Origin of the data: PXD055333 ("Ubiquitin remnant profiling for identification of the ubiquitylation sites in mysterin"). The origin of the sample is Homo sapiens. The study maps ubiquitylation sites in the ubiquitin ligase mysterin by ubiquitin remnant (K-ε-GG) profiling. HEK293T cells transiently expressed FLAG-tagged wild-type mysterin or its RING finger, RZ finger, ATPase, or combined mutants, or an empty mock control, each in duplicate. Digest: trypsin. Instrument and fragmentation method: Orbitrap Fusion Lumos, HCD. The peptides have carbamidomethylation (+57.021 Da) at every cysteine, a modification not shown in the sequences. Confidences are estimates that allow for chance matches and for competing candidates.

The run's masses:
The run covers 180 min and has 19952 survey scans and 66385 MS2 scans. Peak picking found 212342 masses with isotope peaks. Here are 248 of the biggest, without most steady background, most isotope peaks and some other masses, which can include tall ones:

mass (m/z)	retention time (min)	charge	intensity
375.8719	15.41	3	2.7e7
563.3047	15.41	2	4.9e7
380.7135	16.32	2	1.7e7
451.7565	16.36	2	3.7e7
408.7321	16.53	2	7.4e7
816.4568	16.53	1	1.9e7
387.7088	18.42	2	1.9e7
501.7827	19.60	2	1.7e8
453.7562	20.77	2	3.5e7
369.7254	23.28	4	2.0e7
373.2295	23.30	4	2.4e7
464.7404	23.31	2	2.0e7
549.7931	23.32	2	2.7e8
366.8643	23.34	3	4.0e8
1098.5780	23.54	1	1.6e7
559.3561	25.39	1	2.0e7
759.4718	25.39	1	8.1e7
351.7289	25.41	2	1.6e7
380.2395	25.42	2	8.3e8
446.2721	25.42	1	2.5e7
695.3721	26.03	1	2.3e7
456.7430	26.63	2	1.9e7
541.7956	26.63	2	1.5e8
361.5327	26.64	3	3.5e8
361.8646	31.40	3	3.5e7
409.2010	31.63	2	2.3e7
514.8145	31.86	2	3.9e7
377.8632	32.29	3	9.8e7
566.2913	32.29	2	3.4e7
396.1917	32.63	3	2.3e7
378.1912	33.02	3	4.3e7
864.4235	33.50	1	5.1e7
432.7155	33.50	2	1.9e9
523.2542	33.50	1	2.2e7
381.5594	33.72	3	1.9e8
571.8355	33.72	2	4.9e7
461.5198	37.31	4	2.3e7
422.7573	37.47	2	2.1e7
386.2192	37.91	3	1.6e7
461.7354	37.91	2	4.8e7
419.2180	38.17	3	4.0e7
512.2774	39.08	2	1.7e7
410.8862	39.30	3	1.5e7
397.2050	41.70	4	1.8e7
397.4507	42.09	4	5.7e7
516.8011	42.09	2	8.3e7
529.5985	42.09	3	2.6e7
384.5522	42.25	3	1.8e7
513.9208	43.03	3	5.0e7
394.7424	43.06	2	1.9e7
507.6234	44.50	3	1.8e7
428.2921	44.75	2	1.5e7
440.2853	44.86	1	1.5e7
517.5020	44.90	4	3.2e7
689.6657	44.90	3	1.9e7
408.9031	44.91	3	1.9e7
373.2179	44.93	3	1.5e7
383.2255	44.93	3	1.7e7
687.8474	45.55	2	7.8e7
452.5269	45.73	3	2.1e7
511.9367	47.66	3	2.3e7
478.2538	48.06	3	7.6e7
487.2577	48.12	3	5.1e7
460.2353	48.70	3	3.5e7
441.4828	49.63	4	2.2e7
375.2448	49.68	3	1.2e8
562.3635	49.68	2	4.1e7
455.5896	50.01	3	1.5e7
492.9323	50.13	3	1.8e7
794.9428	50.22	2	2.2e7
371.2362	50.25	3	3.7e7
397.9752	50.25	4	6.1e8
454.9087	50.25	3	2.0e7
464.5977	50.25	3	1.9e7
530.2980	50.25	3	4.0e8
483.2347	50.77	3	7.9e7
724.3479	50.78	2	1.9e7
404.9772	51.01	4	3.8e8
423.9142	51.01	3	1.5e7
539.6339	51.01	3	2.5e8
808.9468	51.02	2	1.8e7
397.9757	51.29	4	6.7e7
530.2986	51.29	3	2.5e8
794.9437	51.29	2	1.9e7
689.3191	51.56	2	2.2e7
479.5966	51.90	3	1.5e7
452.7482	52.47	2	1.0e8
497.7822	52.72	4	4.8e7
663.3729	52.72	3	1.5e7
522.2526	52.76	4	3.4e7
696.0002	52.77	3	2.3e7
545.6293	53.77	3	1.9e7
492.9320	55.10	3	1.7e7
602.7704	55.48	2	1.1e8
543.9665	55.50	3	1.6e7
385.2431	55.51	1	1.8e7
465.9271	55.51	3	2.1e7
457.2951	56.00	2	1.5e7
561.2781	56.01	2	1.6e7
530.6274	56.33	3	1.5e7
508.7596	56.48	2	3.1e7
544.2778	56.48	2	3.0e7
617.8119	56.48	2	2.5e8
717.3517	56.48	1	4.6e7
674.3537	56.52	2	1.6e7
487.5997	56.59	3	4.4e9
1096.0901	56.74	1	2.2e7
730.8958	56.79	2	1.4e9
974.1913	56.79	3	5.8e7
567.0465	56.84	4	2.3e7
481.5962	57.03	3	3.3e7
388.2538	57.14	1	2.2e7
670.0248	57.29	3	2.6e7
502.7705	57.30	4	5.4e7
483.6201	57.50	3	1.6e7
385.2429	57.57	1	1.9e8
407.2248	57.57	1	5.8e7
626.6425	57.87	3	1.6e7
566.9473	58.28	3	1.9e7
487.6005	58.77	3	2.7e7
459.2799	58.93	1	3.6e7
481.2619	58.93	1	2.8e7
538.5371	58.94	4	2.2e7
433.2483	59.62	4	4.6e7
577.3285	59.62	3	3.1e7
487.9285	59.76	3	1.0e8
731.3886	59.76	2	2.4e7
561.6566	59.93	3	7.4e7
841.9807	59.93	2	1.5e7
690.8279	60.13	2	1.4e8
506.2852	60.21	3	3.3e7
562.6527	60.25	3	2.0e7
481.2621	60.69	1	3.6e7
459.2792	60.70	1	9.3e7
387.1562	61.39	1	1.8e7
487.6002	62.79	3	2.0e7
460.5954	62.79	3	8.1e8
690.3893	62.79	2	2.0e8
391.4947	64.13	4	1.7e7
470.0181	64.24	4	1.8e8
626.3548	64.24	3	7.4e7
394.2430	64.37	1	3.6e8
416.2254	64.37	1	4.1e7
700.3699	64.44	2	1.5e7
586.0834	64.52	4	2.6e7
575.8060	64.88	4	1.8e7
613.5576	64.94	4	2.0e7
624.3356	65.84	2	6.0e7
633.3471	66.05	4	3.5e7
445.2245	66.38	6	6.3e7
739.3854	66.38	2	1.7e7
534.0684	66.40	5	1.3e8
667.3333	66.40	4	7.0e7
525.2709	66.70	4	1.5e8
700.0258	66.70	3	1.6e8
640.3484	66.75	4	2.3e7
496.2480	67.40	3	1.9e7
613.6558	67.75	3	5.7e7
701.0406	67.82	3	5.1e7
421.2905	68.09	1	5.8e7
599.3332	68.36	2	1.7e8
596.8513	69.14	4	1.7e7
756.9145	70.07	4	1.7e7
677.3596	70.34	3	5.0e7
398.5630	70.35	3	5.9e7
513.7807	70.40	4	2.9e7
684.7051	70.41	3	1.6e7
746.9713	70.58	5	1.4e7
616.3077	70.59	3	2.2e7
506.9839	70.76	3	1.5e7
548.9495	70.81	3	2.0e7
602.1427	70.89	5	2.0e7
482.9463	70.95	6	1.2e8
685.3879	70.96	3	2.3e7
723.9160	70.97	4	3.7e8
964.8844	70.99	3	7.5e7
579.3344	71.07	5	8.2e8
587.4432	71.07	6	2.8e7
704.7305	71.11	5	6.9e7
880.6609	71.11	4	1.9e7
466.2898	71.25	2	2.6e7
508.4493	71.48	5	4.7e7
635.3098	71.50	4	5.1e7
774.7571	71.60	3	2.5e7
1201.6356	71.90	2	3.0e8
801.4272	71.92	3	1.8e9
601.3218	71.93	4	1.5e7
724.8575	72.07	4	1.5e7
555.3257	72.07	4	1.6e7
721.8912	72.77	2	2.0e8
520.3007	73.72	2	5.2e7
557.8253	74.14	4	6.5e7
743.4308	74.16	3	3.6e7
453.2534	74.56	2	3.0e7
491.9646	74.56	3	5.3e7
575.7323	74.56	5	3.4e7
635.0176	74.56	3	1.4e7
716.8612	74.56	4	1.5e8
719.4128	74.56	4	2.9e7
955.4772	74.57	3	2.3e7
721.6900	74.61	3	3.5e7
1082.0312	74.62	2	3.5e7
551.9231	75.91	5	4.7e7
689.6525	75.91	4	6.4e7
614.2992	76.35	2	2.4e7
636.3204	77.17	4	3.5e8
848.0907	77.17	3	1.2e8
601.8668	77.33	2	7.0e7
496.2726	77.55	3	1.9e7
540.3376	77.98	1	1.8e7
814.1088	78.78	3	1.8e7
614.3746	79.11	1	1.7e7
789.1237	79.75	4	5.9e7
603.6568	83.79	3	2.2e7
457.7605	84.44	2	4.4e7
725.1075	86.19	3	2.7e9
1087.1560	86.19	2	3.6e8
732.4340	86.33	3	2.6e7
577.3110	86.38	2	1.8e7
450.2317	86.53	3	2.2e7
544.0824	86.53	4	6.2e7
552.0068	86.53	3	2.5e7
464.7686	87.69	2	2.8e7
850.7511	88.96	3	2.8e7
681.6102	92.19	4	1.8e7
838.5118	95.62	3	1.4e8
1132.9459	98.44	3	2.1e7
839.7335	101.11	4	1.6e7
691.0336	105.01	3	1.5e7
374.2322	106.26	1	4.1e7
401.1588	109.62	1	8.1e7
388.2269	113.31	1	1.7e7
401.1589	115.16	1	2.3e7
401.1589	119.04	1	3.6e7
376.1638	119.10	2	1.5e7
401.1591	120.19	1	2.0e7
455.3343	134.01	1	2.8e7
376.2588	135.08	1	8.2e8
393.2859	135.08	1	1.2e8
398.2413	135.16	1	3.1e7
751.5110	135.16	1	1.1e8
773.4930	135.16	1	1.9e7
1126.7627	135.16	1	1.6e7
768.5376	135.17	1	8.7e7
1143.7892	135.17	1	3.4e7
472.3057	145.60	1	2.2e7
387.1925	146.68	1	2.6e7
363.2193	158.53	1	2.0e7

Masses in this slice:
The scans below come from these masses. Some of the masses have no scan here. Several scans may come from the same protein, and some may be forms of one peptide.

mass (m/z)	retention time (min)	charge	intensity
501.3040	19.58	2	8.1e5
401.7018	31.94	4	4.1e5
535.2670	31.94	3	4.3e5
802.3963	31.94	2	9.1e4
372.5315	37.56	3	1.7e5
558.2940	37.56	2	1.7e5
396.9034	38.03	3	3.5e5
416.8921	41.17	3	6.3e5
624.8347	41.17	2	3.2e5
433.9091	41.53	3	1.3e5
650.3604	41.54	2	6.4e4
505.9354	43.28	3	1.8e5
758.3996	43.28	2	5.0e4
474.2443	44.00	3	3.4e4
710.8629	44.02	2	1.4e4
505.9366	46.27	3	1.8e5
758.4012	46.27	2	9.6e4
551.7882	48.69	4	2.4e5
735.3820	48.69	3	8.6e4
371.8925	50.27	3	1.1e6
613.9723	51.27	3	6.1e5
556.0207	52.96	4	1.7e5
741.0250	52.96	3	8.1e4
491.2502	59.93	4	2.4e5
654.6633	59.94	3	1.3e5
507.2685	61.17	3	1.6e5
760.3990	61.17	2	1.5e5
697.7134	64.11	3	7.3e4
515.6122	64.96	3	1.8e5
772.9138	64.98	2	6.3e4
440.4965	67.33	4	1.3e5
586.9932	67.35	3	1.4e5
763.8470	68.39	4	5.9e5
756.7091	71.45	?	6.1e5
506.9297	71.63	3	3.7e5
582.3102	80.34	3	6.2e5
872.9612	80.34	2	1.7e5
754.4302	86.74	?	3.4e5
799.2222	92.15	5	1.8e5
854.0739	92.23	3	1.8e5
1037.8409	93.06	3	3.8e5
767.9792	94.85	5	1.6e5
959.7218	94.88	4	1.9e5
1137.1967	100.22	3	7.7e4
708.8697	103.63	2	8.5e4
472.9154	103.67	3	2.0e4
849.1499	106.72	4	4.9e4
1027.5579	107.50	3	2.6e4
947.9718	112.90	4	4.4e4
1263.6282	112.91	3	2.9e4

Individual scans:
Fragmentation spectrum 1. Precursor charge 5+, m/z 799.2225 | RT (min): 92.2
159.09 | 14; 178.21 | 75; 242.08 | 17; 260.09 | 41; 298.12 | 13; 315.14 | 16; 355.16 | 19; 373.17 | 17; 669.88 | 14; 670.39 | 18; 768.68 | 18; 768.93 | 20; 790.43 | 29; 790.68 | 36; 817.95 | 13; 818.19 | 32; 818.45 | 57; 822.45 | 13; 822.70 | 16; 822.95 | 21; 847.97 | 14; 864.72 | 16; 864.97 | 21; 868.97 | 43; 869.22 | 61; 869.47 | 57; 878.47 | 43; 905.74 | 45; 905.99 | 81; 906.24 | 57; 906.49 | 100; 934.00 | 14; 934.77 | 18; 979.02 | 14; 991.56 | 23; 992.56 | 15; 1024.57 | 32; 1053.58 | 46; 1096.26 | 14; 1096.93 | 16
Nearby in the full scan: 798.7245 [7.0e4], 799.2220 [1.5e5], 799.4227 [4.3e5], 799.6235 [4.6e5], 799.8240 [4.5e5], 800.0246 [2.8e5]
Peak assignments: y8+ at 878.47; y9+ +L at 991.56; y12++ +PLH at 669.88; y15++ +LNE at 847.97; y17++ +FD at 979.02; y26+++ at 1024.57; y27+++ +S at 1053.58; y28+++ +Q at 1096.26; b3+ +DGS at 260.09; b4+ +L at 373.17; b3-H2O+ at 242.08; b4-H2O+ at 355.16; Imm-W at 159.09; y12++ M+1 at 670.39
Likeliest peptide: DGSLFWQSPK(gg)RPPSPIKFDLNEPLHLSFLQNAAK, 70%; else DGSLFWQSPKRPPSPIK(gg)FDLNEPLHLSFLQNAAK, 20%
From: Ubiquitin-like modifier-activating enzyme 6 (UBA6, A0AVT1)

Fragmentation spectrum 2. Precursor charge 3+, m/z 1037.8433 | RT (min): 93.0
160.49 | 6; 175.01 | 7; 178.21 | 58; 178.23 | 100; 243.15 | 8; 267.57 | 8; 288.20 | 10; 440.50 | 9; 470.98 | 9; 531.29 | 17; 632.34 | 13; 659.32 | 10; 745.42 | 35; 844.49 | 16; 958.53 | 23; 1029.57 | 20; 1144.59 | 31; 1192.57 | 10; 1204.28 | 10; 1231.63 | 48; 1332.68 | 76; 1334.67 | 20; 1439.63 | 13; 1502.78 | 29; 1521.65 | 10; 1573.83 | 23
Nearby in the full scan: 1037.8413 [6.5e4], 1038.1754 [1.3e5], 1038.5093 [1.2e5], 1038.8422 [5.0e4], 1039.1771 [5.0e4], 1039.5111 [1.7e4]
Peak assignments: y2+ +LR at 288.20; y4+ +NE at 531.29; y5+ +T at 632.34; y6+ +L at 745.42; y7+ +V at 844.49; y8+ +N at 958.53; y9+ +A at 1029.57; y10+ +D at 1144.59; y11+ +S at 1231.63; y12+ +T at 1332.68; y14+ +GI at 1502.78; y15+ +A at 1573.83; b9+ at 1192.57; b11+ +CS at 1439.63; b12-NH3+ at 1521.65
Likeliest peptide: IYK(gg)LNEDMACSVAGITSDANVLTNELR, 99%
From: Proteasome subunit alpha type-4 (PSMA4, P25789)

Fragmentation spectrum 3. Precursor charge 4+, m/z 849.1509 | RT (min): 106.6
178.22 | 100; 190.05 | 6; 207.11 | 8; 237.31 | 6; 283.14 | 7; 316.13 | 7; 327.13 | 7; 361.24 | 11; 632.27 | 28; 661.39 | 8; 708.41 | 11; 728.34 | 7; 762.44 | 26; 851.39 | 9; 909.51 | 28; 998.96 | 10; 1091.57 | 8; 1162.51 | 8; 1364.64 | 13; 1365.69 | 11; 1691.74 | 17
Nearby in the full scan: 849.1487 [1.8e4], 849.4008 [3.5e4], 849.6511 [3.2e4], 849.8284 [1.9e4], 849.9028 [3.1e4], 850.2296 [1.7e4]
Peak assignments: y3+ +LTK at 361.24; y6+ +NSV at 661.39; y7+ +T at 762.44; y8+ +F at 909.51; b6+ at 632.27; b15-H2O++ at 851.39; a2+ at 207.11; internal PMS at 316.13; internal PND at 327.13
Likeliest peptide: FSDPGQPMSFVLEFHFEPNDYFTNSVLTK, 60%; else another sequence or form, 40%
From: Nucleosome assembly protein 1-like 4 (NAP1L4, Q99733), if the peptide is right

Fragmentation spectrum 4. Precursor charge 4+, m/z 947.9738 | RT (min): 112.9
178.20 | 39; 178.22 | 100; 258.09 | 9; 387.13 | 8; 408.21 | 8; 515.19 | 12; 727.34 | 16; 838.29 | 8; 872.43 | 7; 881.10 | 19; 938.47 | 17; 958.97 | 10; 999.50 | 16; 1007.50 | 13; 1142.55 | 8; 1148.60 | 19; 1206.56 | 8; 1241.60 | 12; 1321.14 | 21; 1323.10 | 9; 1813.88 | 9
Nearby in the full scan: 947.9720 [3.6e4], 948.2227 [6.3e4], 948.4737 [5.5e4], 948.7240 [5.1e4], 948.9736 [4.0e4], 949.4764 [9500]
Peak assignments: y9+ at 999.50; y10+ +K(gg) at 1241.60; y15+ at 1813.88; y17++ +VT at 1007.50; y22++ at 1321.14; y22+++ at 881.10; b7+ at 938.47; b9+ +PI at 1148.60; internal PCE at 387.13; internal PCEQ at 515.19; internal PCEQLV at 727.34
Likeliest peptide: YLLQYQEPIPCEQLVTALCDIK(gg)QAYTQFGGK, 60%; else another sequence or form, 40%
From: Proteasome subunit alpha type-4 (PSMA4, P25789), if the peptide is right

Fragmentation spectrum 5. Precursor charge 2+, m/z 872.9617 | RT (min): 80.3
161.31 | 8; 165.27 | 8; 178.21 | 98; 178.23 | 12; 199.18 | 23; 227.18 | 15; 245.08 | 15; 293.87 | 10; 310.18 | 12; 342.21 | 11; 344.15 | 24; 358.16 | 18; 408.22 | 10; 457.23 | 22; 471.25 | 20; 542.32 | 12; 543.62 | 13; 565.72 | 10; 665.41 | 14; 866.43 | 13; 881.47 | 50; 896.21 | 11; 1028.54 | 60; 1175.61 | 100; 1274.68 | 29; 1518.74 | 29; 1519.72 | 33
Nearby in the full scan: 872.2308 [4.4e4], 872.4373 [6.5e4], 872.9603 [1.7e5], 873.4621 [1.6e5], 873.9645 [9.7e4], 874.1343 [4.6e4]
Peak assignments: y2+ +YK at 310.18; y4+ +K(gg)I at 665.41; y6+ +SE at 881.47; y7+ +F at 1028.54; y8+ +F at 1175.61; y9+ +V at 1274.68; y11+ +DE at 1518.74; b2+ +LL at 227.18; b3+ +D at 342.21; b4+ +E at 471.25; a2+ at 199.18; internal DE at 245.08; internal DEV at 344.15; internal LDE at 358.16; internal LDEV at 457.23
Likeliest peptide: LLDEVFFSEK(gg)IYK, 98%
From: Proteasome subunit alpha type-4 (PSMA4, P25789)

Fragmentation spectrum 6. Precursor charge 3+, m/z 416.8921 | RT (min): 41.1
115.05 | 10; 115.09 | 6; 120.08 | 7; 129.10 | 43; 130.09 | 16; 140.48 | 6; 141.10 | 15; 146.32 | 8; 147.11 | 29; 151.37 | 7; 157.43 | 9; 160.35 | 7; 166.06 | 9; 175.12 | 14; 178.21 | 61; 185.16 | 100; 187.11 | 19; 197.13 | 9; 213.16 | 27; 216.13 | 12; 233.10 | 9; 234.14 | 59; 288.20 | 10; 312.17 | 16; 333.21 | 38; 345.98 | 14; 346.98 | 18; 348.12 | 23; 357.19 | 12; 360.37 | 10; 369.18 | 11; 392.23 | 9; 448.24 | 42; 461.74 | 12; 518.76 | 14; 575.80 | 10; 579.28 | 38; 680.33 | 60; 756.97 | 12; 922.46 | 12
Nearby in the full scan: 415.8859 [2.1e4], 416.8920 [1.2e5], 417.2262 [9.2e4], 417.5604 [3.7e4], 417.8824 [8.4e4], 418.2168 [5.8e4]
Peak assignments: y1+ +K at 147.11; y2+ +S at 234.14; y3+ +V at 333.21; y4+ +D at 448.24; y5+ +M at 579.28; y6+ +T at 680.33; y7++ +K(gg) at 461.74; y8++ +N at 518.76; b2+ +VL at 213.16; y1-H2O+ at 129.10; y1-NH3+ at 130.09; y2-H2O+ at 216.13; a2+ at 185.16; internal VS at 187.11; internal TM at 233.10; internal TMD at 348.12; internal NK(gg) at 357.19
Likeliest peptide: VLNK(gg)TMDVSK, 99%
From: Proteasome subunit alpha type-4 (PSMA4, P25789)

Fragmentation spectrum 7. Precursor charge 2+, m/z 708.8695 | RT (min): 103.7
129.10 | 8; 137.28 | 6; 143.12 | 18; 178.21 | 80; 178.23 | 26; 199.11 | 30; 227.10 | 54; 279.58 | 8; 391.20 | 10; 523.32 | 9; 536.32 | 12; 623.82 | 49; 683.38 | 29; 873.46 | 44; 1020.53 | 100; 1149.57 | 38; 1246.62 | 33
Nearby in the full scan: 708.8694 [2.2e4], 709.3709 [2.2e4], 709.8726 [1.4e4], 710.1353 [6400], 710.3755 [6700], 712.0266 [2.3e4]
Peak assignments: y4+ at 536.32; y5+ +F at 683.38; y6+ +W(kyn) at 873.46; y7+ +F at 1020.53; y8+ +E at 1149.57; y9+ +P at 1246.62; y9++ at 623.82; a2+ at 143.12; internal PE-CO at 199.11; internal PE at 227.10
Likeliest peptide: GIPEFW(kyn)FTIFR, 90%
From: Nucleosome assembly protein 1-like 4 (NAP1L4, Q99733)

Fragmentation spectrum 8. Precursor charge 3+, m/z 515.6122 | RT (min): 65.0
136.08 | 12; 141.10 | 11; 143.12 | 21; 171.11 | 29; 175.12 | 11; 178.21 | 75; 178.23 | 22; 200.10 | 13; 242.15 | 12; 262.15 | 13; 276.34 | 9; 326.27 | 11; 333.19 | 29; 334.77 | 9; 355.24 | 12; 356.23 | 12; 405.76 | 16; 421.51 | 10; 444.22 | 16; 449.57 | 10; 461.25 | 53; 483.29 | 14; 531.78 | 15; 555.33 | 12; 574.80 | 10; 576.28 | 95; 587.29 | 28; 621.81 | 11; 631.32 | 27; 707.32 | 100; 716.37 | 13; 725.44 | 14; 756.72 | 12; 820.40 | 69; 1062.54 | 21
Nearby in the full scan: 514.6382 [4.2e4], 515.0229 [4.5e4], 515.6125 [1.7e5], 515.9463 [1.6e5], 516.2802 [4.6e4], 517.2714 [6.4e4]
Peak assignments: y1+ +R at 175.12; y2+ +S at 262.15; y3+ +A at 333.19; y4+ +Q at 461.25; y5+ +D at 576.28; y6+ +M at 707.32; y7+ +L at 820.40; y8+ +K(gg) at 1062.54; y8++ at 531.78; y10++ +AQ at 631.32; y12++ +GL at 716.37; b2+ +LG at 171.11; b4+ +LA at 355.24; b5+ +Q at 483.29; b6+ +K(gg) at 725.44; y4-NH3+ at 444.22; y9-NH3++ at 587.29; a2+ at 143.12; internal AQ at 200.10; internal GLA at 242.15; internal K(gg)L at 356.23; internal LAQK(gg) at 555.33
Likeliest peptide: LGLAQK(gg)LMDQASR, 99%
From: N-alpha-acetyltransferase 10 (NAA10, P41227) (or a close relative)

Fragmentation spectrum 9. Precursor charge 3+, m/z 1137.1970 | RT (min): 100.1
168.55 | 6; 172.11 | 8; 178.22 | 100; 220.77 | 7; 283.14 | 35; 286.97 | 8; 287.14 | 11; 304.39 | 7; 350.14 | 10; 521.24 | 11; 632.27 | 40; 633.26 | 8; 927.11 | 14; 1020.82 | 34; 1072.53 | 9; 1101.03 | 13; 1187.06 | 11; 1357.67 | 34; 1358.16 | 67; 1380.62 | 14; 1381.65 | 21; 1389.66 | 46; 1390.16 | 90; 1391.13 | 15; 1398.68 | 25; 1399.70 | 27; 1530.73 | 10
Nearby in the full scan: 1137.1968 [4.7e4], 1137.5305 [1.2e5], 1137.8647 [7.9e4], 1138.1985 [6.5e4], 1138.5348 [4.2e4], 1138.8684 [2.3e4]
Peak assignments: y12+ at 1398.68; y18++ at 1101.03; y23++ at 1389.66; y26++ +PGQ at 1530.73; y26+++ at 1020.82; b3+ +FSD at 350.14; b6+ +PGQ at 632.27; y12-NH3+ at 1381.65; y23-CH4SO++ at 1357.67; internal PGQ at 283.14; y23-CH4SO++ M+1 at 1358.16; y23++ M+1 at 1390.16
Likeliest peptide: FSDPGQPM(ox)SFVLEFHFEPNDYFTNSVLTK, 60%; else another sequence or form, 40%
From: Nucleosome assembly protein 1-like 4 (NAP1L4, Q99733), if the peptide is right

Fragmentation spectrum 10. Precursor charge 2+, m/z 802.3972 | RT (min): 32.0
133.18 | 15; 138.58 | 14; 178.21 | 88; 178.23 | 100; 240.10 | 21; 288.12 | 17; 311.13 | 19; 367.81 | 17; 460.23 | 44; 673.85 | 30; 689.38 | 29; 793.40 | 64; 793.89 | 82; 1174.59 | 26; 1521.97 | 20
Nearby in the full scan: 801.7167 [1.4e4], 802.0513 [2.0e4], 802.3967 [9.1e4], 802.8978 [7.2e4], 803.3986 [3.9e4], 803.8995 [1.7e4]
Peak assignments: y4+ at 460.23; y6+ +TK at 689.38; y10+ at 1174.59; y12++ +AT at 673.85; b2-H2O+ at 240.10; b3-H2O+ at 311.13; precursor-H2O++ at 793.40; precursor-NH3++ at 793.89
Likeliest peptide: EQATGAK(gg)DTKPMGR, 85%; else EQATGAKDTK(gg)PMGR, 5%
From: Induced myeloid leukemia cell differentiation protein Mcl-1 (MCL1, Q07820)

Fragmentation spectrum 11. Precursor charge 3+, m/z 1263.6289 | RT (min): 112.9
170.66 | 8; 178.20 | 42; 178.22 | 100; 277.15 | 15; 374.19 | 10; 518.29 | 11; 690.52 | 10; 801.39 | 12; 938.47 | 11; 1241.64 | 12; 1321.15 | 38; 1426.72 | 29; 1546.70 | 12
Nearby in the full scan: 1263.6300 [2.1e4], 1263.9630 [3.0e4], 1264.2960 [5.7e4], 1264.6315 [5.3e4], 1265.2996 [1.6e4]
Peak assignments: y10+ at 1241.64; y22++ at 1321.15; b2+ +YL at 277.15; b4+ +LQ at 518.29; b7+ +YQE at 938.47
Likeliest peptide: YLLQYQEPIPCEQLVTALCDIK(gg)QAYTQFGGK, 55%; else YLLQYQEPIPCEQLVTALCDIKQAYTQFGGK(gg), 5%; else another sequence or form, 40%
From: Proteasome subunit alpha type-4 (PSMA4, P25789), if the peptide is right

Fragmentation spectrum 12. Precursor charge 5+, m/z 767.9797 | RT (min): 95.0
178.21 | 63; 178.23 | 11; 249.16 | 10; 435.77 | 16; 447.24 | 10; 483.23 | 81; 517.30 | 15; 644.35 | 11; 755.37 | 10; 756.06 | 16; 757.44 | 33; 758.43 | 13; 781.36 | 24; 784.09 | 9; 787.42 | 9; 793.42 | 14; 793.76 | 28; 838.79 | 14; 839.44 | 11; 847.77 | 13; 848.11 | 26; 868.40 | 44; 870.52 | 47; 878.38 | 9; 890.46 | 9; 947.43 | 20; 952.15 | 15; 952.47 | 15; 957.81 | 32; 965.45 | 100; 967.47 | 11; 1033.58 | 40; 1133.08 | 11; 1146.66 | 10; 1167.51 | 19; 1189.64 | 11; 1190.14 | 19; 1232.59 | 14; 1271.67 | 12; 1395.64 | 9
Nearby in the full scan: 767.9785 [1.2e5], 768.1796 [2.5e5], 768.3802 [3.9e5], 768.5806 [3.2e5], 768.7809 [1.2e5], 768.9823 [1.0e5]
Peak assignments: y4+ at 447.24; y7+ +GNY at 781.36; y8+ +S at 868.40; y9+ +P at 965.45; y9++ at 483.23; y11+ +SD at 1167.51; b6+ at 644.35; b7+ +L at 757.44; b8+ +L at 870.52; b8++ at 435.77; b9+ +Y at 1033.58; b9++ at 517.30; b10+ +I at 1146.66; b19++ at 1133.08; b20++ +L at 1189.64; b20+++ at 793.42; b21+++ +Y at 847.77; b22+++ +Q at 890.46; b24+++ +SD at 957.81; y9-H2O+ at 947.43; b20+++ M+1 at 793.76; b21+++ M+1 at 848.11; b20++ M+1 at 1190.14
Likeliest peptide: RPFGVSLLYIGWDKHYGFQLYQSDPSGNYGGWK, 90%
From: Proteasome subunit alpha type-4 (PSMA4, P25789)

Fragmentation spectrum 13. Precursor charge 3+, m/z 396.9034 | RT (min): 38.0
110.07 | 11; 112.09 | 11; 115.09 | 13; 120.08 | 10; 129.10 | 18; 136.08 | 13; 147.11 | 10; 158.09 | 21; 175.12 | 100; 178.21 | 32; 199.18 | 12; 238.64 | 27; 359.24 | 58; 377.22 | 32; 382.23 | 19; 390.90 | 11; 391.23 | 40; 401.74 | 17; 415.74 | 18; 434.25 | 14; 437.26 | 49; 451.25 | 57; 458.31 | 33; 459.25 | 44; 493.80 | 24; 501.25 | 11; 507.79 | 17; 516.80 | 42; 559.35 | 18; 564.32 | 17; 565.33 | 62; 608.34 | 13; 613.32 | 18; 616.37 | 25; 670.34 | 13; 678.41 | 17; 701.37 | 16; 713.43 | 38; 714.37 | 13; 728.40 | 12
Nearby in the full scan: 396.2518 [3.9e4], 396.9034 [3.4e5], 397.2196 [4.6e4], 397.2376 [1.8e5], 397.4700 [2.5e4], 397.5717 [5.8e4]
Peak assignments: no ion series assigned
Likeliest peptide: unknown

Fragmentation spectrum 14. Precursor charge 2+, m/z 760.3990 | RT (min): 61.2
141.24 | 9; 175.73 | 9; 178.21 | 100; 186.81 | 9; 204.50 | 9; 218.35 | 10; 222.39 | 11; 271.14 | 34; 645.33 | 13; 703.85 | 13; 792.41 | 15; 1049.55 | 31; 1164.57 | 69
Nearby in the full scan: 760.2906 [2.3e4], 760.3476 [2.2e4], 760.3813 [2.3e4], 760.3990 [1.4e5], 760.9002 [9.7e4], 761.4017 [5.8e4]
Peak assignments: y5+ at 645.33; y6+ +F at 792.41; y9+ +GSL at 1049.55; y10+ +D at 1164.57; y11++ +K(gg) at 703.85
Likeliest peptide: LK(gg)DGSLFWQSPK, 90%
From: Ubiquitin-like modifier-activating enzyme 6 (UBA6, A0AVT1)

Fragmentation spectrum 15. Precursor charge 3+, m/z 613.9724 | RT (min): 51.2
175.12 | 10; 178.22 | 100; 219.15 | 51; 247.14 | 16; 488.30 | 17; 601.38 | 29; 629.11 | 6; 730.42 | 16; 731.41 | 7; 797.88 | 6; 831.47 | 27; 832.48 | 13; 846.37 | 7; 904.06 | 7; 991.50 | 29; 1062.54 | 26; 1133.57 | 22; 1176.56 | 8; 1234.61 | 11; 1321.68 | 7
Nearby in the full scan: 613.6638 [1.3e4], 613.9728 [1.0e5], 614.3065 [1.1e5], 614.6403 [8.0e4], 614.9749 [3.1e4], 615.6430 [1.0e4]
Peak assignments: y1+ +R at 175.12; y3+ +AK(gg) at 488.30; y4+ +L at 601.38; y5+ +E at 730.42; y6+ +T at 831.47; y7+ +C at 991.50; y8+ +A at 1062.54; y9+ +A at 1133.57; y10+ +T at 1234.61; b2+ +VF at 247.14; a2+ at 219.15
Likeliest peptide: VFSANSTAACTELAK(gg)R, 99%
From: Phosphoribosyl pyrophosphate synthase-associated protein 1 (PRPSAP1, Q14558)

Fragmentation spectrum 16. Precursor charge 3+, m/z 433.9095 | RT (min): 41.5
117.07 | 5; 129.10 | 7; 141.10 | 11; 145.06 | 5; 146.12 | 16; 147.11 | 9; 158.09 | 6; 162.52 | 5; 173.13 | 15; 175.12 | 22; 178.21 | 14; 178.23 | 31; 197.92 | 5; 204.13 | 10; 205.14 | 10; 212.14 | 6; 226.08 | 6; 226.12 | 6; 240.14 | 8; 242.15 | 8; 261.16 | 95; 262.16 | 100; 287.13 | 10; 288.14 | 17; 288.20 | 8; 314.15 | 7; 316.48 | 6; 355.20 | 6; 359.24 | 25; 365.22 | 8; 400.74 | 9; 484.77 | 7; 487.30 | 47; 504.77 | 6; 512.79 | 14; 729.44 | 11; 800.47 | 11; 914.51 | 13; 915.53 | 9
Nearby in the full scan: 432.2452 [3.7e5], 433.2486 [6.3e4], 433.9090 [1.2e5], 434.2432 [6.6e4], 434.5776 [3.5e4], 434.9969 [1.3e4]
Peak assignments: y1+ +R at 175.12; y2+ +L at 288.20; y3+ +A at 359.24; y4+ +Q at 487.30; y5+ +K(gg) at 729.44; y5++ at 365.22; y6+ +A at 800.47; y6++ at 400.74; y7+ +N at 914.51; b2+ +GS at 145.06; y1-NH3+ at 158.09; b3-H2O+ at 240.14; a2+ at 117.07; internal QNA at 314.15
Likeliest peptide: GSIQNAK(gg)QALR, 99%
From: Pecanex-like protein 1 (PCNX1, Q96RV3) (or a close relative)

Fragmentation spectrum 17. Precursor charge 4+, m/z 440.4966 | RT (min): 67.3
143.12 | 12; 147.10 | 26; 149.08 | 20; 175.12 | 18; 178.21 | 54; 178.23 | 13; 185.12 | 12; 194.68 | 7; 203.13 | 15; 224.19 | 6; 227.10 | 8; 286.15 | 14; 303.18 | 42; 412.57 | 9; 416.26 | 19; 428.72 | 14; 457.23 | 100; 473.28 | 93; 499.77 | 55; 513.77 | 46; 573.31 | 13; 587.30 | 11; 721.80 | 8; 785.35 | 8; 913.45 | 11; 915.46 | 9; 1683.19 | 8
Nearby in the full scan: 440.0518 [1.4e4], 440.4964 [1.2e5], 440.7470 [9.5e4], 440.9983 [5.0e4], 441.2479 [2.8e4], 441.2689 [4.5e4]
Peak assignments: y1+ +R at 175.12; y2+ +Q at 303.18; y3+ +L at 416.26; y4+ +G at 473.28; b7++ at 428.72; b7+++ at 286.15; b8+ +G at 913.45; b8++ at 457.23; b9++ +I at 513.77; b10++ +F at 587.30
Likeliest peptide: KLFNESHGIFLGLQR, 99%
From: Nuclear pore complex protein Nup85 (NUP85, Q9BW27)

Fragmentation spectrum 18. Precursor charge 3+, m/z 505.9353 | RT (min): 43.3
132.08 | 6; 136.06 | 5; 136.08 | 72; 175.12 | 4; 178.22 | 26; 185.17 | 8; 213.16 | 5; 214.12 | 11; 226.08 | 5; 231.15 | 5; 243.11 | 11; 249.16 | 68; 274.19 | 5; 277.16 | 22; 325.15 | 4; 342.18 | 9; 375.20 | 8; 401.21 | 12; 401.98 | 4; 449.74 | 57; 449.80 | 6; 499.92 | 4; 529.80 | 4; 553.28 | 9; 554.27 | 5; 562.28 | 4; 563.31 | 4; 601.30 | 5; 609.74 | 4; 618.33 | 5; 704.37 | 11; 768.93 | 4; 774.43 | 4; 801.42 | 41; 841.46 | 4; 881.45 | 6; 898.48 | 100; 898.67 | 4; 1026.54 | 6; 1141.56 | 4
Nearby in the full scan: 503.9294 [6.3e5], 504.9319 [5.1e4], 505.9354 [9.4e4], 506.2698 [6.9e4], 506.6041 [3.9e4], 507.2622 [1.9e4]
Peak assignments: y1+ +R at 175.12; y3+ +AE at 375.20; y5+ +SK(gg) at 704.37; y6+ +P at 801.42; y6++ at 401.21; y7+ +P at 898.48; y7++ at 449.74; y8+ +Q at 1026.54; b2+ +YL at 277.16; b5+ +VNQ at 618.33; y9-NH3++ at 562.28; b5-NH3+ at 601.30; b8-H2O+ at 881.45; a2+ at 249.16; internal LV-CO at 185.17; internal LV at 213.16; internal VN at 214.12; internal NQ at 243.11; internal VNQ at 342.18; Imm-Y at 136.08
Likeliest peptide: YLVNQPPSK(gg)AER, 99%
From: Long-chain fatty acid transport protein 3 (SLC27A3, Q5K4L6)

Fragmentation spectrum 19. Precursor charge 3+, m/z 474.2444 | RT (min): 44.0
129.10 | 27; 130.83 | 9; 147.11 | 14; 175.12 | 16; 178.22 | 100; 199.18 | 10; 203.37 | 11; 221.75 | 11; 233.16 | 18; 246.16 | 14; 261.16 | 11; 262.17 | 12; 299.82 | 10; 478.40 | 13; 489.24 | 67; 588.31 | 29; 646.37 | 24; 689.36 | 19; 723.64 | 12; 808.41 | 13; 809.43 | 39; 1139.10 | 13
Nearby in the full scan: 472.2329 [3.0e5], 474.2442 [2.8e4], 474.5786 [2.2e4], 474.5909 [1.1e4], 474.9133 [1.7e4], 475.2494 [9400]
Peak assignments: y1+ +R at 175.12; y2+ +A at 246.16; y5+ +GGE at 489.24; y6+ +V at 588.31; y7+ +T at 689.36; b2+ +IF at 261.16; a2+ at 233.16
Likeliest peptide: IFNDK(gg)TVGGEAR, 99%
From: Methionine synthase (MTR, Q99707)

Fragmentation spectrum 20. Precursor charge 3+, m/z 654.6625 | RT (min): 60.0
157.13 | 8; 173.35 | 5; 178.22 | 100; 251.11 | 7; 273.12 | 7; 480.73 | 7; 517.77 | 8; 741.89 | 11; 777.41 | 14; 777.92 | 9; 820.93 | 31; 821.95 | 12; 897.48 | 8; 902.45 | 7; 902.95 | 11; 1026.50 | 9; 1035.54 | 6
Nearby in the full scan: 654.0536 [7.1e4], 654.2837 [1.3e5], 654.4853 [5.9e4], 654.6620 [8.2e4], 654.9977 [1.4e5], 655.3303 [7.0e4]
Peak assignments: y8+ at 897.48; y9++ +H at 517.77; y13++ at 741.89; y14++ +A at 777.41; y15++ +S at 820.93; y16++ +Y at 902.45; y16++ M+1 at 902.95
Likeliest peptide: TGYSASITFHTKPFYGGK, 90%
From: Oxysterol-binding protein-related protein 11 (OSBPL11, Q9BXB4)

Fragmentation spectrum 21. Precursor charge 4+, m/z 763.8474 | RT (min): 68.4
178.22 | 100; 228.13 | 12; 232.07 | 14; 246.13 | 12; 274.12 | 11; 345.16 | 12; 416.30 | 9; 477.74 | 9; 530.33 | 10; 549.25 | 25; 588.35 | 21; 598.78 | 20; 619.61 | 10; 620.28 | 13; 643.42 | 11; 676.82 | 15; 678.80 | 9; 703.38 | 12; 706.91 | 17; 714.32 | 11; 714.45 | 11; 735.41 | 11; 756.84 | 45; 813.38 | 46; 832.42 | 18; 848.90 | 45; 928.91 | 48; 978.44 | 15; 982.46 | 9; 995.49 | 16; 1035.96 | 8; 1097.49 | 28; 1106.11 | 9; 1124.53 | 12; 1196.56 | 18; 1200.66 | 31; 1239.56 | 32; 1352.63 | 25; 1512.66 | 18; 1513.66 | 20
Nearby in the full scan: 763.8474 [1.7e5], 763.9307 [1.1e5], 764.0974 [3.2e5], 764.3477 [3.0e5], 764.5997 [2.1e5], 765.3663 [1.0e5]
Peak assignments: y3+ +KLR at 416.30; y5+ +GD at 588.35; y6+ +D at 703.38; y7+ +E at 832.42; y8+ +Y at 995.49; y9+ +E at 1124.53; y10+ +D at 1239.56; y10++ at 620.28; y11+ +L at 1352.63; y11++ at 676.82; y12+ +C at 1512.66; y12++ at 756.84; y13++ +I at 813.38; y14++ +A at 848.90; y15++ +C at 928.91; y15+++ at 619.61; y16++ +V at 978.44; y17++ +D at 1035.96; b7+ at 982.46; b8+ +D at 1097.49; b8++ at 549.25; b9+ +V at 1196.56; b9++ at 598.78; b10++ +C at 678.80; b11++ +A at 714.32; internal CA at 232.07; internal IC-CO at 246.13; internal IC at 274.12; internal CAI at 345.16; y12+ M+1 at 1513.66
Likeliest peptide: FK(gg)KGDEYDVCAICLDEYEDGDKLR, 50%; else FKK(gg)GDEYDVCAICLDEYEDGDKLR, 45%
From: E3 ubiquitin-protein ligase RNF13 (RNF13, O43567)

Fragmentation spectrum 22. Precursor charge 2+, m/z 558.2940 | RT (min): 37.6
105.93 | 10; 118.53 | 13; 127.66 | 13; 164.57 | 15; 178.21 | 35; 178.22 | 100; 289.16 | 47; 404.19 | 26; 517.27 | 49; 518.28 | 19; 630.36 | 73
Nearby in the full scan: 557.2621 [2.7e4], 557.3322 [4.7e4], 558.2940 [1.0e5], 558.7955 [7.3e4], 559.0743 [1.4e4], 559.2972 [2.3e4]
Peak assignments: y2+ +NR at 289.16; y3+ +D at 404.19; y4+ +L at 517.27; y5+ +I at 630.36
Likeliest peptide: GDAK(gg)ILDNR, 99%
From: Mannose-6-phosphate isomerase (MPI, P34949)

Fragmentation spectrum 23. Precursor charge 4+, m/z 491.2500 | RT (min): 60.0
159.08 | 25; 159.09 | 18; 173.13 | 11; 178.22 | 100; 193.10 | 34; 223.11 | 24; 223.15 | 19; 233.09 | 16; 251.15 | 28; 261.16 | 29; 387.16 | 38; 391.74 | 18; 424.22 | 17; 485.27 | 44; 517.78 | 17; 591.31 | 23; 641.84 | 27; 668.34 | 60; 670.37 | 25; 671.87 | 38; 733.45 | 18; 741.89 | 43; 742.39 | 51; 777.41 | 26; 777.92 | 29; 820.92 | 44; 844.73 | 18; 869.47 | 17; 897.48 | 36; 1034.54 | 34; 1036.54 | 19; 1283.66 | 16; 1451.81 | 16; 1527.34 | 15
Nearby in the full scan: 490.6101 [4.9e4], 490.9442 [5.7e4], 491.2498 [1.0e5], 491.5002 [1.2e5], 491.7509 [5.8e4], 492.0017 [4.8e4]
Same neutral mass as scan 20, at another charge and at about the same time. The peaks in common include scan 20's y8+, y9++, y13++ and y14++.
Peak assignments: y3+ +GGK at 261.16; y4+ +Y at 424.22; y6+ +PF at 668.34; y8+ +TK at 897.48; y9+ +H at 1034.54; y9++ at 517.78; y10++ +F at 591.31; y11++ +T at 641.84; y13++ +SI at 741.89; y14++ +A at 777.41; b2+ +TG at 159.08; y13++ M+1 at 742.39; y14++ M+1 at 777.92
Likeliest peptide: TGYSASITFHTKPFYGGK, 99%
From: Oxysterol-binding protein-related protein 11 (OSBPL11, Q9BXB4)

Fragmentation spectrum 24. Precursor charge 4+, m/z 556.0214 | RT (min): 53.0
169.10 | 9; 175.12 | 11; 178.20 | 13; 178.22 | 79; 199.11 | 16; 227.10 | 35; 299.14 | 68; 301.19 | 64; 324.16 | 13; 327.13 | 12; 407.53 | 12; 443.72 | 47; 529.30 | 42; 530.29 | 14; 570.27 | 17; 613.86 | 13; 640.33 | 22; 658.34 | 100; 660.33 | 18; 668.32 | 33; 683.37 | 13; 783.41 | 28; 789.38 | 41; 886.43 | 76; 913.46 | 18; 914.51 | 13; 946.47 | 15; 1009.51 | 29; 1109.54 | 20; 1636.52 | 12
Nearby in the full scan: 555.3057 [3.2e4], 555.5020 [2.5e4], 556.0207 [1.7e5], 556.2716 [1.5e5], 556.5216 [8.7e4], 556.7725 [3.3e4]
Peak assignments: y3+ +GPK at 301.19; y5+ +LD at 529.30; y6+ +E at 658.34; y7+ +M at 789.38; y8+ +P at 886.43; y8++ at 443.72; b2+ +YY at 327.13; b4+ +SR at 570.27; b8+ at 1109.54; b10++ +PE at 668.32; y6-H2O+ at 640.33; a2+ at 299.14; internal AP at 169.10; internal PE-CO at 199.11; internal PE at 227.10; internal PEP at 324.16
Likeliest peptide: YYSRPK(gg)EAPEPMELDGPK, 90%
From: Signal transducer and activator of transcription 1-alpha/beta (STAT1, P42224)

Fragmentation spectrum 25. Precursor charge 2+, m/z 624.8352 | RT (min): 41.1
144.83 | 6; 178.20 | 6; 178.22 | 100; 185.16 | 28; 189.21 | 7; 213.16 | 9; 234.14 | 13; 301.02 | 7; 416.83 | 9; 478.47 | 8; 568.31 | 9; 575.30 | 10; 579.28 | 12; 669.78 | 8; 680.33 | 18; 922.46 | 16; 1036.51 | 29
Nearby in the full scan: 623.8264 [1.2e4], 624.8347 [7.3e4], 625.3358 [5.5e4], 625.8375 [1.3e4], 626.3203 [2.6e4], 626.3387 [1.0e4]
Same neutral mass as scan 6, in a different charge state and at about the same time. Shared peaks include scan 6's b2+, y2+, y5+ and y6+.
Peak assignments: y2+ +SK at 234.14; y5+ +MDV at 579.28; y6+ +T at 680.33; y7+ +K(gg) at 922.46; y8+ +N at 1036.51; y9++ +L at 575.30; b2+ +VL at 213.16; a2+ at 185.16
Likeliest peptide: VLNK(gg)TMDVSK, 99%
From: Proteasome subunit alpha type-4 (PSMA4, P25789)

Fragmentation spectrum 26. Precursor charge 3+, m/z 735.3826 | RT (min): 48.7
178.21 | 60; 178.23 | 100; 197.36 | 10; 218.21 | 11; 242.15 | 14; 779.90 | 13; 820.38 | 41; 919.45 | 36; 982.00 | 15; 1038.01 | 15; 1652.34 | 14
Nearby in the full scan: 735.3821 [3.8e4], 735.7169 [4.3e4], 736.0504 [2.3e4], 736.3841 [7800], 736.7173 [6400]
Peak assignments: y7+ at 820.38; y8+ +V at 919.45; y13++ at 779.90; y16++ +EFK at 982.00; b2+ +IQ at 242.15
Likeliest peptide: IQEFKPSNK(gg)VVQTDETAR, 60%; else another sequence or form, 40%
From: Ubiquitin-like modifier-activating enzyme 6 (UBA6, A0AVT1), if the peptide is right

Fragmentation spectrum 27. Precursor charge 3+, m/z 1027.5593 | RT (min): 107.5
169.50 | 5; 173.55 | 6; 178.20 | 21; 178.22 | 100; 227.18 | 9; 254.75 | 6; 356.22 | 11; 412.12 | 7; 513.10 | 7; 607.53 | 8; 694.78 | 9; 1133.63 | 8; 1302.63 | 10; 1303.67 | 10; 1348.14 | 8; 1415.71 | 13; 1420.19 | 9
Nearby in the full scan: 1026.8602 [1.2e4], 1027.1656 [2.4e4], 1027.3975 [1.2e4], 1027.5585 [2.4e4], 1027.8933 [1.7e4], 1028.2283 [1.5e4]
Peak assignments: y9+ at 1302.63; y10+ +I at 1415.71; b2+ +II at 227.18; b3+ +E at 356.22
Likeliest peptide: IIELLNVTELTQNALINDELVEWK(gg)R, 60%; else another sequence or form, 40%
From: Signal transducer and activator of transcription 1-alpha/beta (STAT1, P42224), if the peptide is right

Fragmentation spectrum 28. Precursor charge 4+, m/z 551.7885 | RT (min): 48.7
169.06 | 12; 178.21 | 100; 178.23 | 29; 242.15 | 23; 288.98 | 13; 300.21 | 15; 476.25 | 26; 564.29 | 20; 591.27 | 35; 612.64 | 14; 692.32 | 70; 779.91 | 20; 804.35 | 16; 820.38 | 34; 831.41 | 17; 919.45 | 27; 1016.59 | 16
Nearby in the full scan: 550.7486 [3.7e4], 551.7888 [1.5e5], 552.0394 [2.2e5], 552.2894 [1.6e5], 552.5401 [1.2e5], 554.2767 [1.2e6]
Peak assignments: y4+ at 476.25; y5+ +D at 591.27; y6+ +T at 692.32; y7+ +Q at 820.38; y8+ +V at 919.45; b2+ +IQ at 242.15
Likeliest peptide: IQEFKPSNK(gg)VVQTDETAR, 65%; else IQEFK(gg)PSNKVVQTDETAR, 25%
From: Ubiquitin-like modifier-activating enzyme 6 (UBA6, A0AVT1)

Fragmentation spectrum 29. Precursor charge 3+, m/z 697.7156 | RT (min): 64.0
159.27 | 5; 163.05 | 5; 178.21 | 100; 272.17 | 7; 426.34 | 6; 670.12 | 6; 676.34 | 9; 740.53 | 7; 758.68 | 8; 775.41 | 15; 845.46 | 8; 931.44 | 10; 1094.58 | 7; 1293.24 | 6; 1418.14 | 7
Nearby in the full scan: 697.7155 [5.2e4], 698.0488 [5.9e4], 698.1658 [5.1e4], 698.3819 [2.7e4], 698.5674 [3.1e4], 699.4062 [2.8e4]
Peak assignments: y5+ at 676.34; y6+ +V at 775.41; b7+ at 845.46
Likeliest peptide: YAPRPIFISGTIVDK(gg)SGR, 60%; else another sequence or form, 40%
From: Methionine synthase (MTR, Q99707), if the peptide is right

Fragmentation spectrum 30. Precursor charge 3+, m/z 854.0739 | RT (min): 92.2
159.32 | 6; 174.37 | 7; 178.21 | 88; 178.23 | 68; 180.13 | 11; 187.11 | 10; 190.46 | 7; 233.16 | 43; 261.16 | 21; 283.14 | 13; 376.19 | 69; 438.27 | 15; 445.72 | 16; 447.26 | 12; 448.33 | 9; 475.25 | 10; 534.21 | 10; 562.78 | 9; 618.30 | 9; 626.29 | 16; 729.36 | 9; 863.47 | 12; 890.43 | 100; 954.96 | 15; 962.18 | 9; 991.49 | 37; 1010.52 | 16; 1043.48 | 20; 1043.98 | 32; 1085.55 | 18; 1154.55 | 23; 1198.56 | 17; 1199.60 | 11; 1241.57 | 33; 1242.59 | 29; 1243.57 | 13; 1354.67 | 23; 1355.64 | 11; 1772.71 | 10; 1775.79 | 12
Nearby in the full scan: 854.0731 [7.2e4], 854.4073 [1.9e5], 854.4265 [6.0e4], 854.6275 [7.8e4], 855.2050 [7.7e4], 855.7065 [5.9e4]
Peak assignments: y7+ at 890.43; y7++ at 445.72; y8+ +T at 991.49; y9+ +Y at 1154.55; y10+ +S at 1241.57; y11+ +L at 1354.67; y17++ at 1043.48; b2+ +FI at 261.16; b3+ +D at 376.19; b4+ +V at 475.25; y20-NH3++ at 1198.56; a2+ at 233.16; a4+ at 447.26; internal LCEM at 534.21; y17++ M+1 at 1043.98
Likeliest peptide: FIDVPTLCEMLSYTPSSSK(gg)DR, 90%
From: Mannose-6-phosphate isomerase (MPI, P34949)

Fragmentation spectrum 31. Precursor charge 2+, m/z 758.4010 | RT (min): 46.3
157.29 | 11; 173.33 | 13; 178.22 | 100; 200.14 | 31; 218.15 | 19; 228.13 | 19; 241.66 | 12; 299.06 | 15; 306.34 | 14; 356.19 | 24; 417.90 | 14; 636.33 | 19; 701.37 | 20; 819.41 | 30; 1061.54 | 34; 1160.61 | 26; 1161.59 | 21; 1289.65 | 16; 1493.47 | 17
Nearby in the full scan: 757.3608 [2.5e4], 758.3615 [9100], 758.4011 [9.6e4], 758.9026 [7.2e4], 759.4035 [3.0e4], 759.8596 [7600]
Peak assignments: y2+ +AK at 218.15; y7+ at 819.41; y8+ +K(gg) at 1061.54; y9+ +V at 1160.61; y11++ +LQ at 701.37; b2+ +NL at 228.13; b3+ +Q at 356.19; y10-NH3++ at 636.33; a2+ at 200.14
Likeliest peptide: NLQVK(gg)CAQIEAK, 99%
From: Nucleosome assembly protein 1-like 1 (NAP1L1, P55209)

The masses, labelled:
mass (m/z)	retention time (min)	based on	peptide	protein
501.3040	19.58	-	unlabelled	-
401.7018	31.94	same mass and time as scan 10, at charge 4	EQATGAK(gg)DTKPMGR (site uncertain)	MCL1
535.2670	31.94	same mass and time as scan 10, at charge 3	EQATGAK(gg)DTKPMGR (site uncertain)	MCL1
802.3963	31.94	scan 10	EQATGAK(gg)DTKPMGR (site uncertain)	MCL1
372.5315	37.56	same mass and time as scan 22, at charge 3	GDAK(gg)ILDNR	MPI
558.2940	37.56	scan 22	GDAK(gg)ILDNR	MPI
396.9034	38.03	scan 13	unlabelled	-
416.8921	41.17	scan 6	VLNK(gg)TMDVSK	PSMA4
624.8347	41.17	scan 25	VLNK(gg)TMDVSK	PSMA4
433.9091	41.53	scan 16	GSIQNAK(gg)QALR	PCNX1 (or a close relative)
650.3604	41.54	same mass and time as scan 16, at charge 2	GSIQNAK(gg)QALR	PCNX1 (or a close relative)
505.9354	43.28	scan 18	YLVNQPPSK(gg)AER	SLC27A3
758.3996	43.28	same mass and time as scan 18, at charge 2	YLVNQPPSK(gg)AER	SLC27A3
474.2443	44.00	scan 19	IFNDK(gg)TVGGEAR	MTR
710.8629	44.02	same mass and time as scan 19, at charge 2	IFNDK(gg)TVGGEAR	MTR
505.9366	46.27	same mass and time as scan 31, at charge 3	NLQVK(gg)CAQIEAK	NAP1L1
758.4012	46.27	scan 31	NLQVK(gg)CAQIEAK	NAP1L1
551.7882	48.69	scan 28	IQEFKPSNK(gg)VVQTDETAR (site uncertain)	UBA6
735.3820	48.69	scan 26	IQEFKPSNK(gg)VVQTDETAR (uncertain)	UBA6, if the peptide is right
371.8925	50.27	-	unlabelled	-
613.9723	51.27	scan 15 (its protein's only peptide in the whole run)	VFSANSTAACTELAK(gg)R	PRPSAP1 (rests on one peptide)
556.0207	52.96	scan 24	YYSRPK(gg)EAPEPMELDGPK	STAT1
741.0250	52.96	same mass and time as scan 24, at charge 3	YYSRPK(gg)EAPEPMELDGPK	STAT1
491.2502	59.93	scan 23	TGYSASITFHTKPFYGGK	OSBPL11
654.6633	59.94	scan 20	TGYSASITFHTKPFYGGK	OSBPL11
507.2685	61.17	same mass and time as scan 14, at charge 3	LK(gg)DGSLFWQSPK	UBA6
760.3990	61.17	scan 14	LK(gg)DGSLFWQSPK	UBA6
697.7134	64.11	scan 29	YAPRPIFISGTIVDK(gg)SGR (uncertain)	MTR, if the peptide is right
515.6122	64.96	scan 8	LGLAQK(gg)LMDQASR	NAA10 (or a close relative)
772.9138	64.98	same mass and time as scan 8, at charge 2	LGLAQK(gg)LMDQASR	NAA10 (or a close relative)
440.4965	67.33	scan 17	KLFNESHGIFLGLQR	NUP85
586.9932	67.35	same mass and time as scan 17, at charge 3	KLFNESHGIFLGLQR	NUP85
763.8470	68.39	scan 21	FK(gg)KGDEYDVCAICLDEYEDGDKLR (site uncertain)	RNF13
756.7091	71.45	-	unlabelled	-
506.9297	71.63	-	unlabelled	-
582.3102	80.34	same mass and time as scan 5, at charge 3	LLDEVFFSEK(gg)IYK	PSMA4
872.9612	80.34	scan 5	LLDEVFFSEK(gg)IYK	PSMA4
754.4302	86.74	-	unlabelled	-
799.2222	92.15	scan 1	DGSLFWQSPK(gg)RPPSPIKFDLNEPLHLSFLQNAAK (site uncertain)	UBA6
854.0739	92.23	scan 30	FIDVPTLCEMLSYTPSSSK(gg)DR	MPI
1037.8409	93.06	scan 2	IYK(gg)LNEDMACSVAGITSDANVLTNELR	PSMA4
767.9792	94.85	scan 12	RPFGVSLLYIGWDKHYGFQLYQSDPSGNYGGWK	PSMA4
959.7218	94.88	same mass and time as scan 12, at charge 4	RPFGVSLLYIGWDKHYGFQLYQSDPSGNYGGWK	PSMA4
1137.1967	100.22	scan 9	FSDPGQPM(ox)SFVLEFHFEPNDYFTNSVLTK (uncertain)	NAP1L4, if the peptide is right
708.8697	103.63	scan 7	GIPEFW(kyn)FTIFR	NAP1L4
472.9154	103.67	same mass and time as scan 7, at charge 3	GIPEFW(kyn)FTIFR	NAP1L4
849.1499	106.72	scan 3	FSDPGQPMSFVLEFHFEPNDYFTNSVLTK (uncertain)	NAP1L4, if the peptide is right
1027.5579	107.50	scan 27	IIELLNVTELTQNALINDELVEWK(gg)R (uncertain)	STAT1, if the peptide is right
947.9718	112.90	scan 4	YLLQYQEPIPCEQLVTALCDIK(gg)QAYTQFGGK (uncertain)	PSMA4, if the peptide is right
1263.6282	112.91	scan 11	YLLQYQEPIPCEQLVTALCDIK(gg)QAYTQFGGK (uncertain)	PSMA4, if the peptide is right

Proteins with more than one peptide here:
- Scans 1, 14 and 28: 3 peptides of Ubiquitin-like modifier-activating enzyme 6 (UBA6, A0AVT1). These scans cover residues 728-763 and 792-809 of its 1052 residues. Scan 26 may belong here too.
- Scans 2, 5, 6, 12 and 25: 4 peptides of Proteasome subunit alpha type-4 (PSMA4, P25789). These scans cover residues 55-91, 128-160 and 196-205 of its 261 residues. Scans 4 and 11 may belong here too.
- Scans 22 and 30: 2 peptides of Mannose-6-phosphate isomerase (MPI, P34949). These scans cover residues 57-65 and 302-322 of its 423 residues.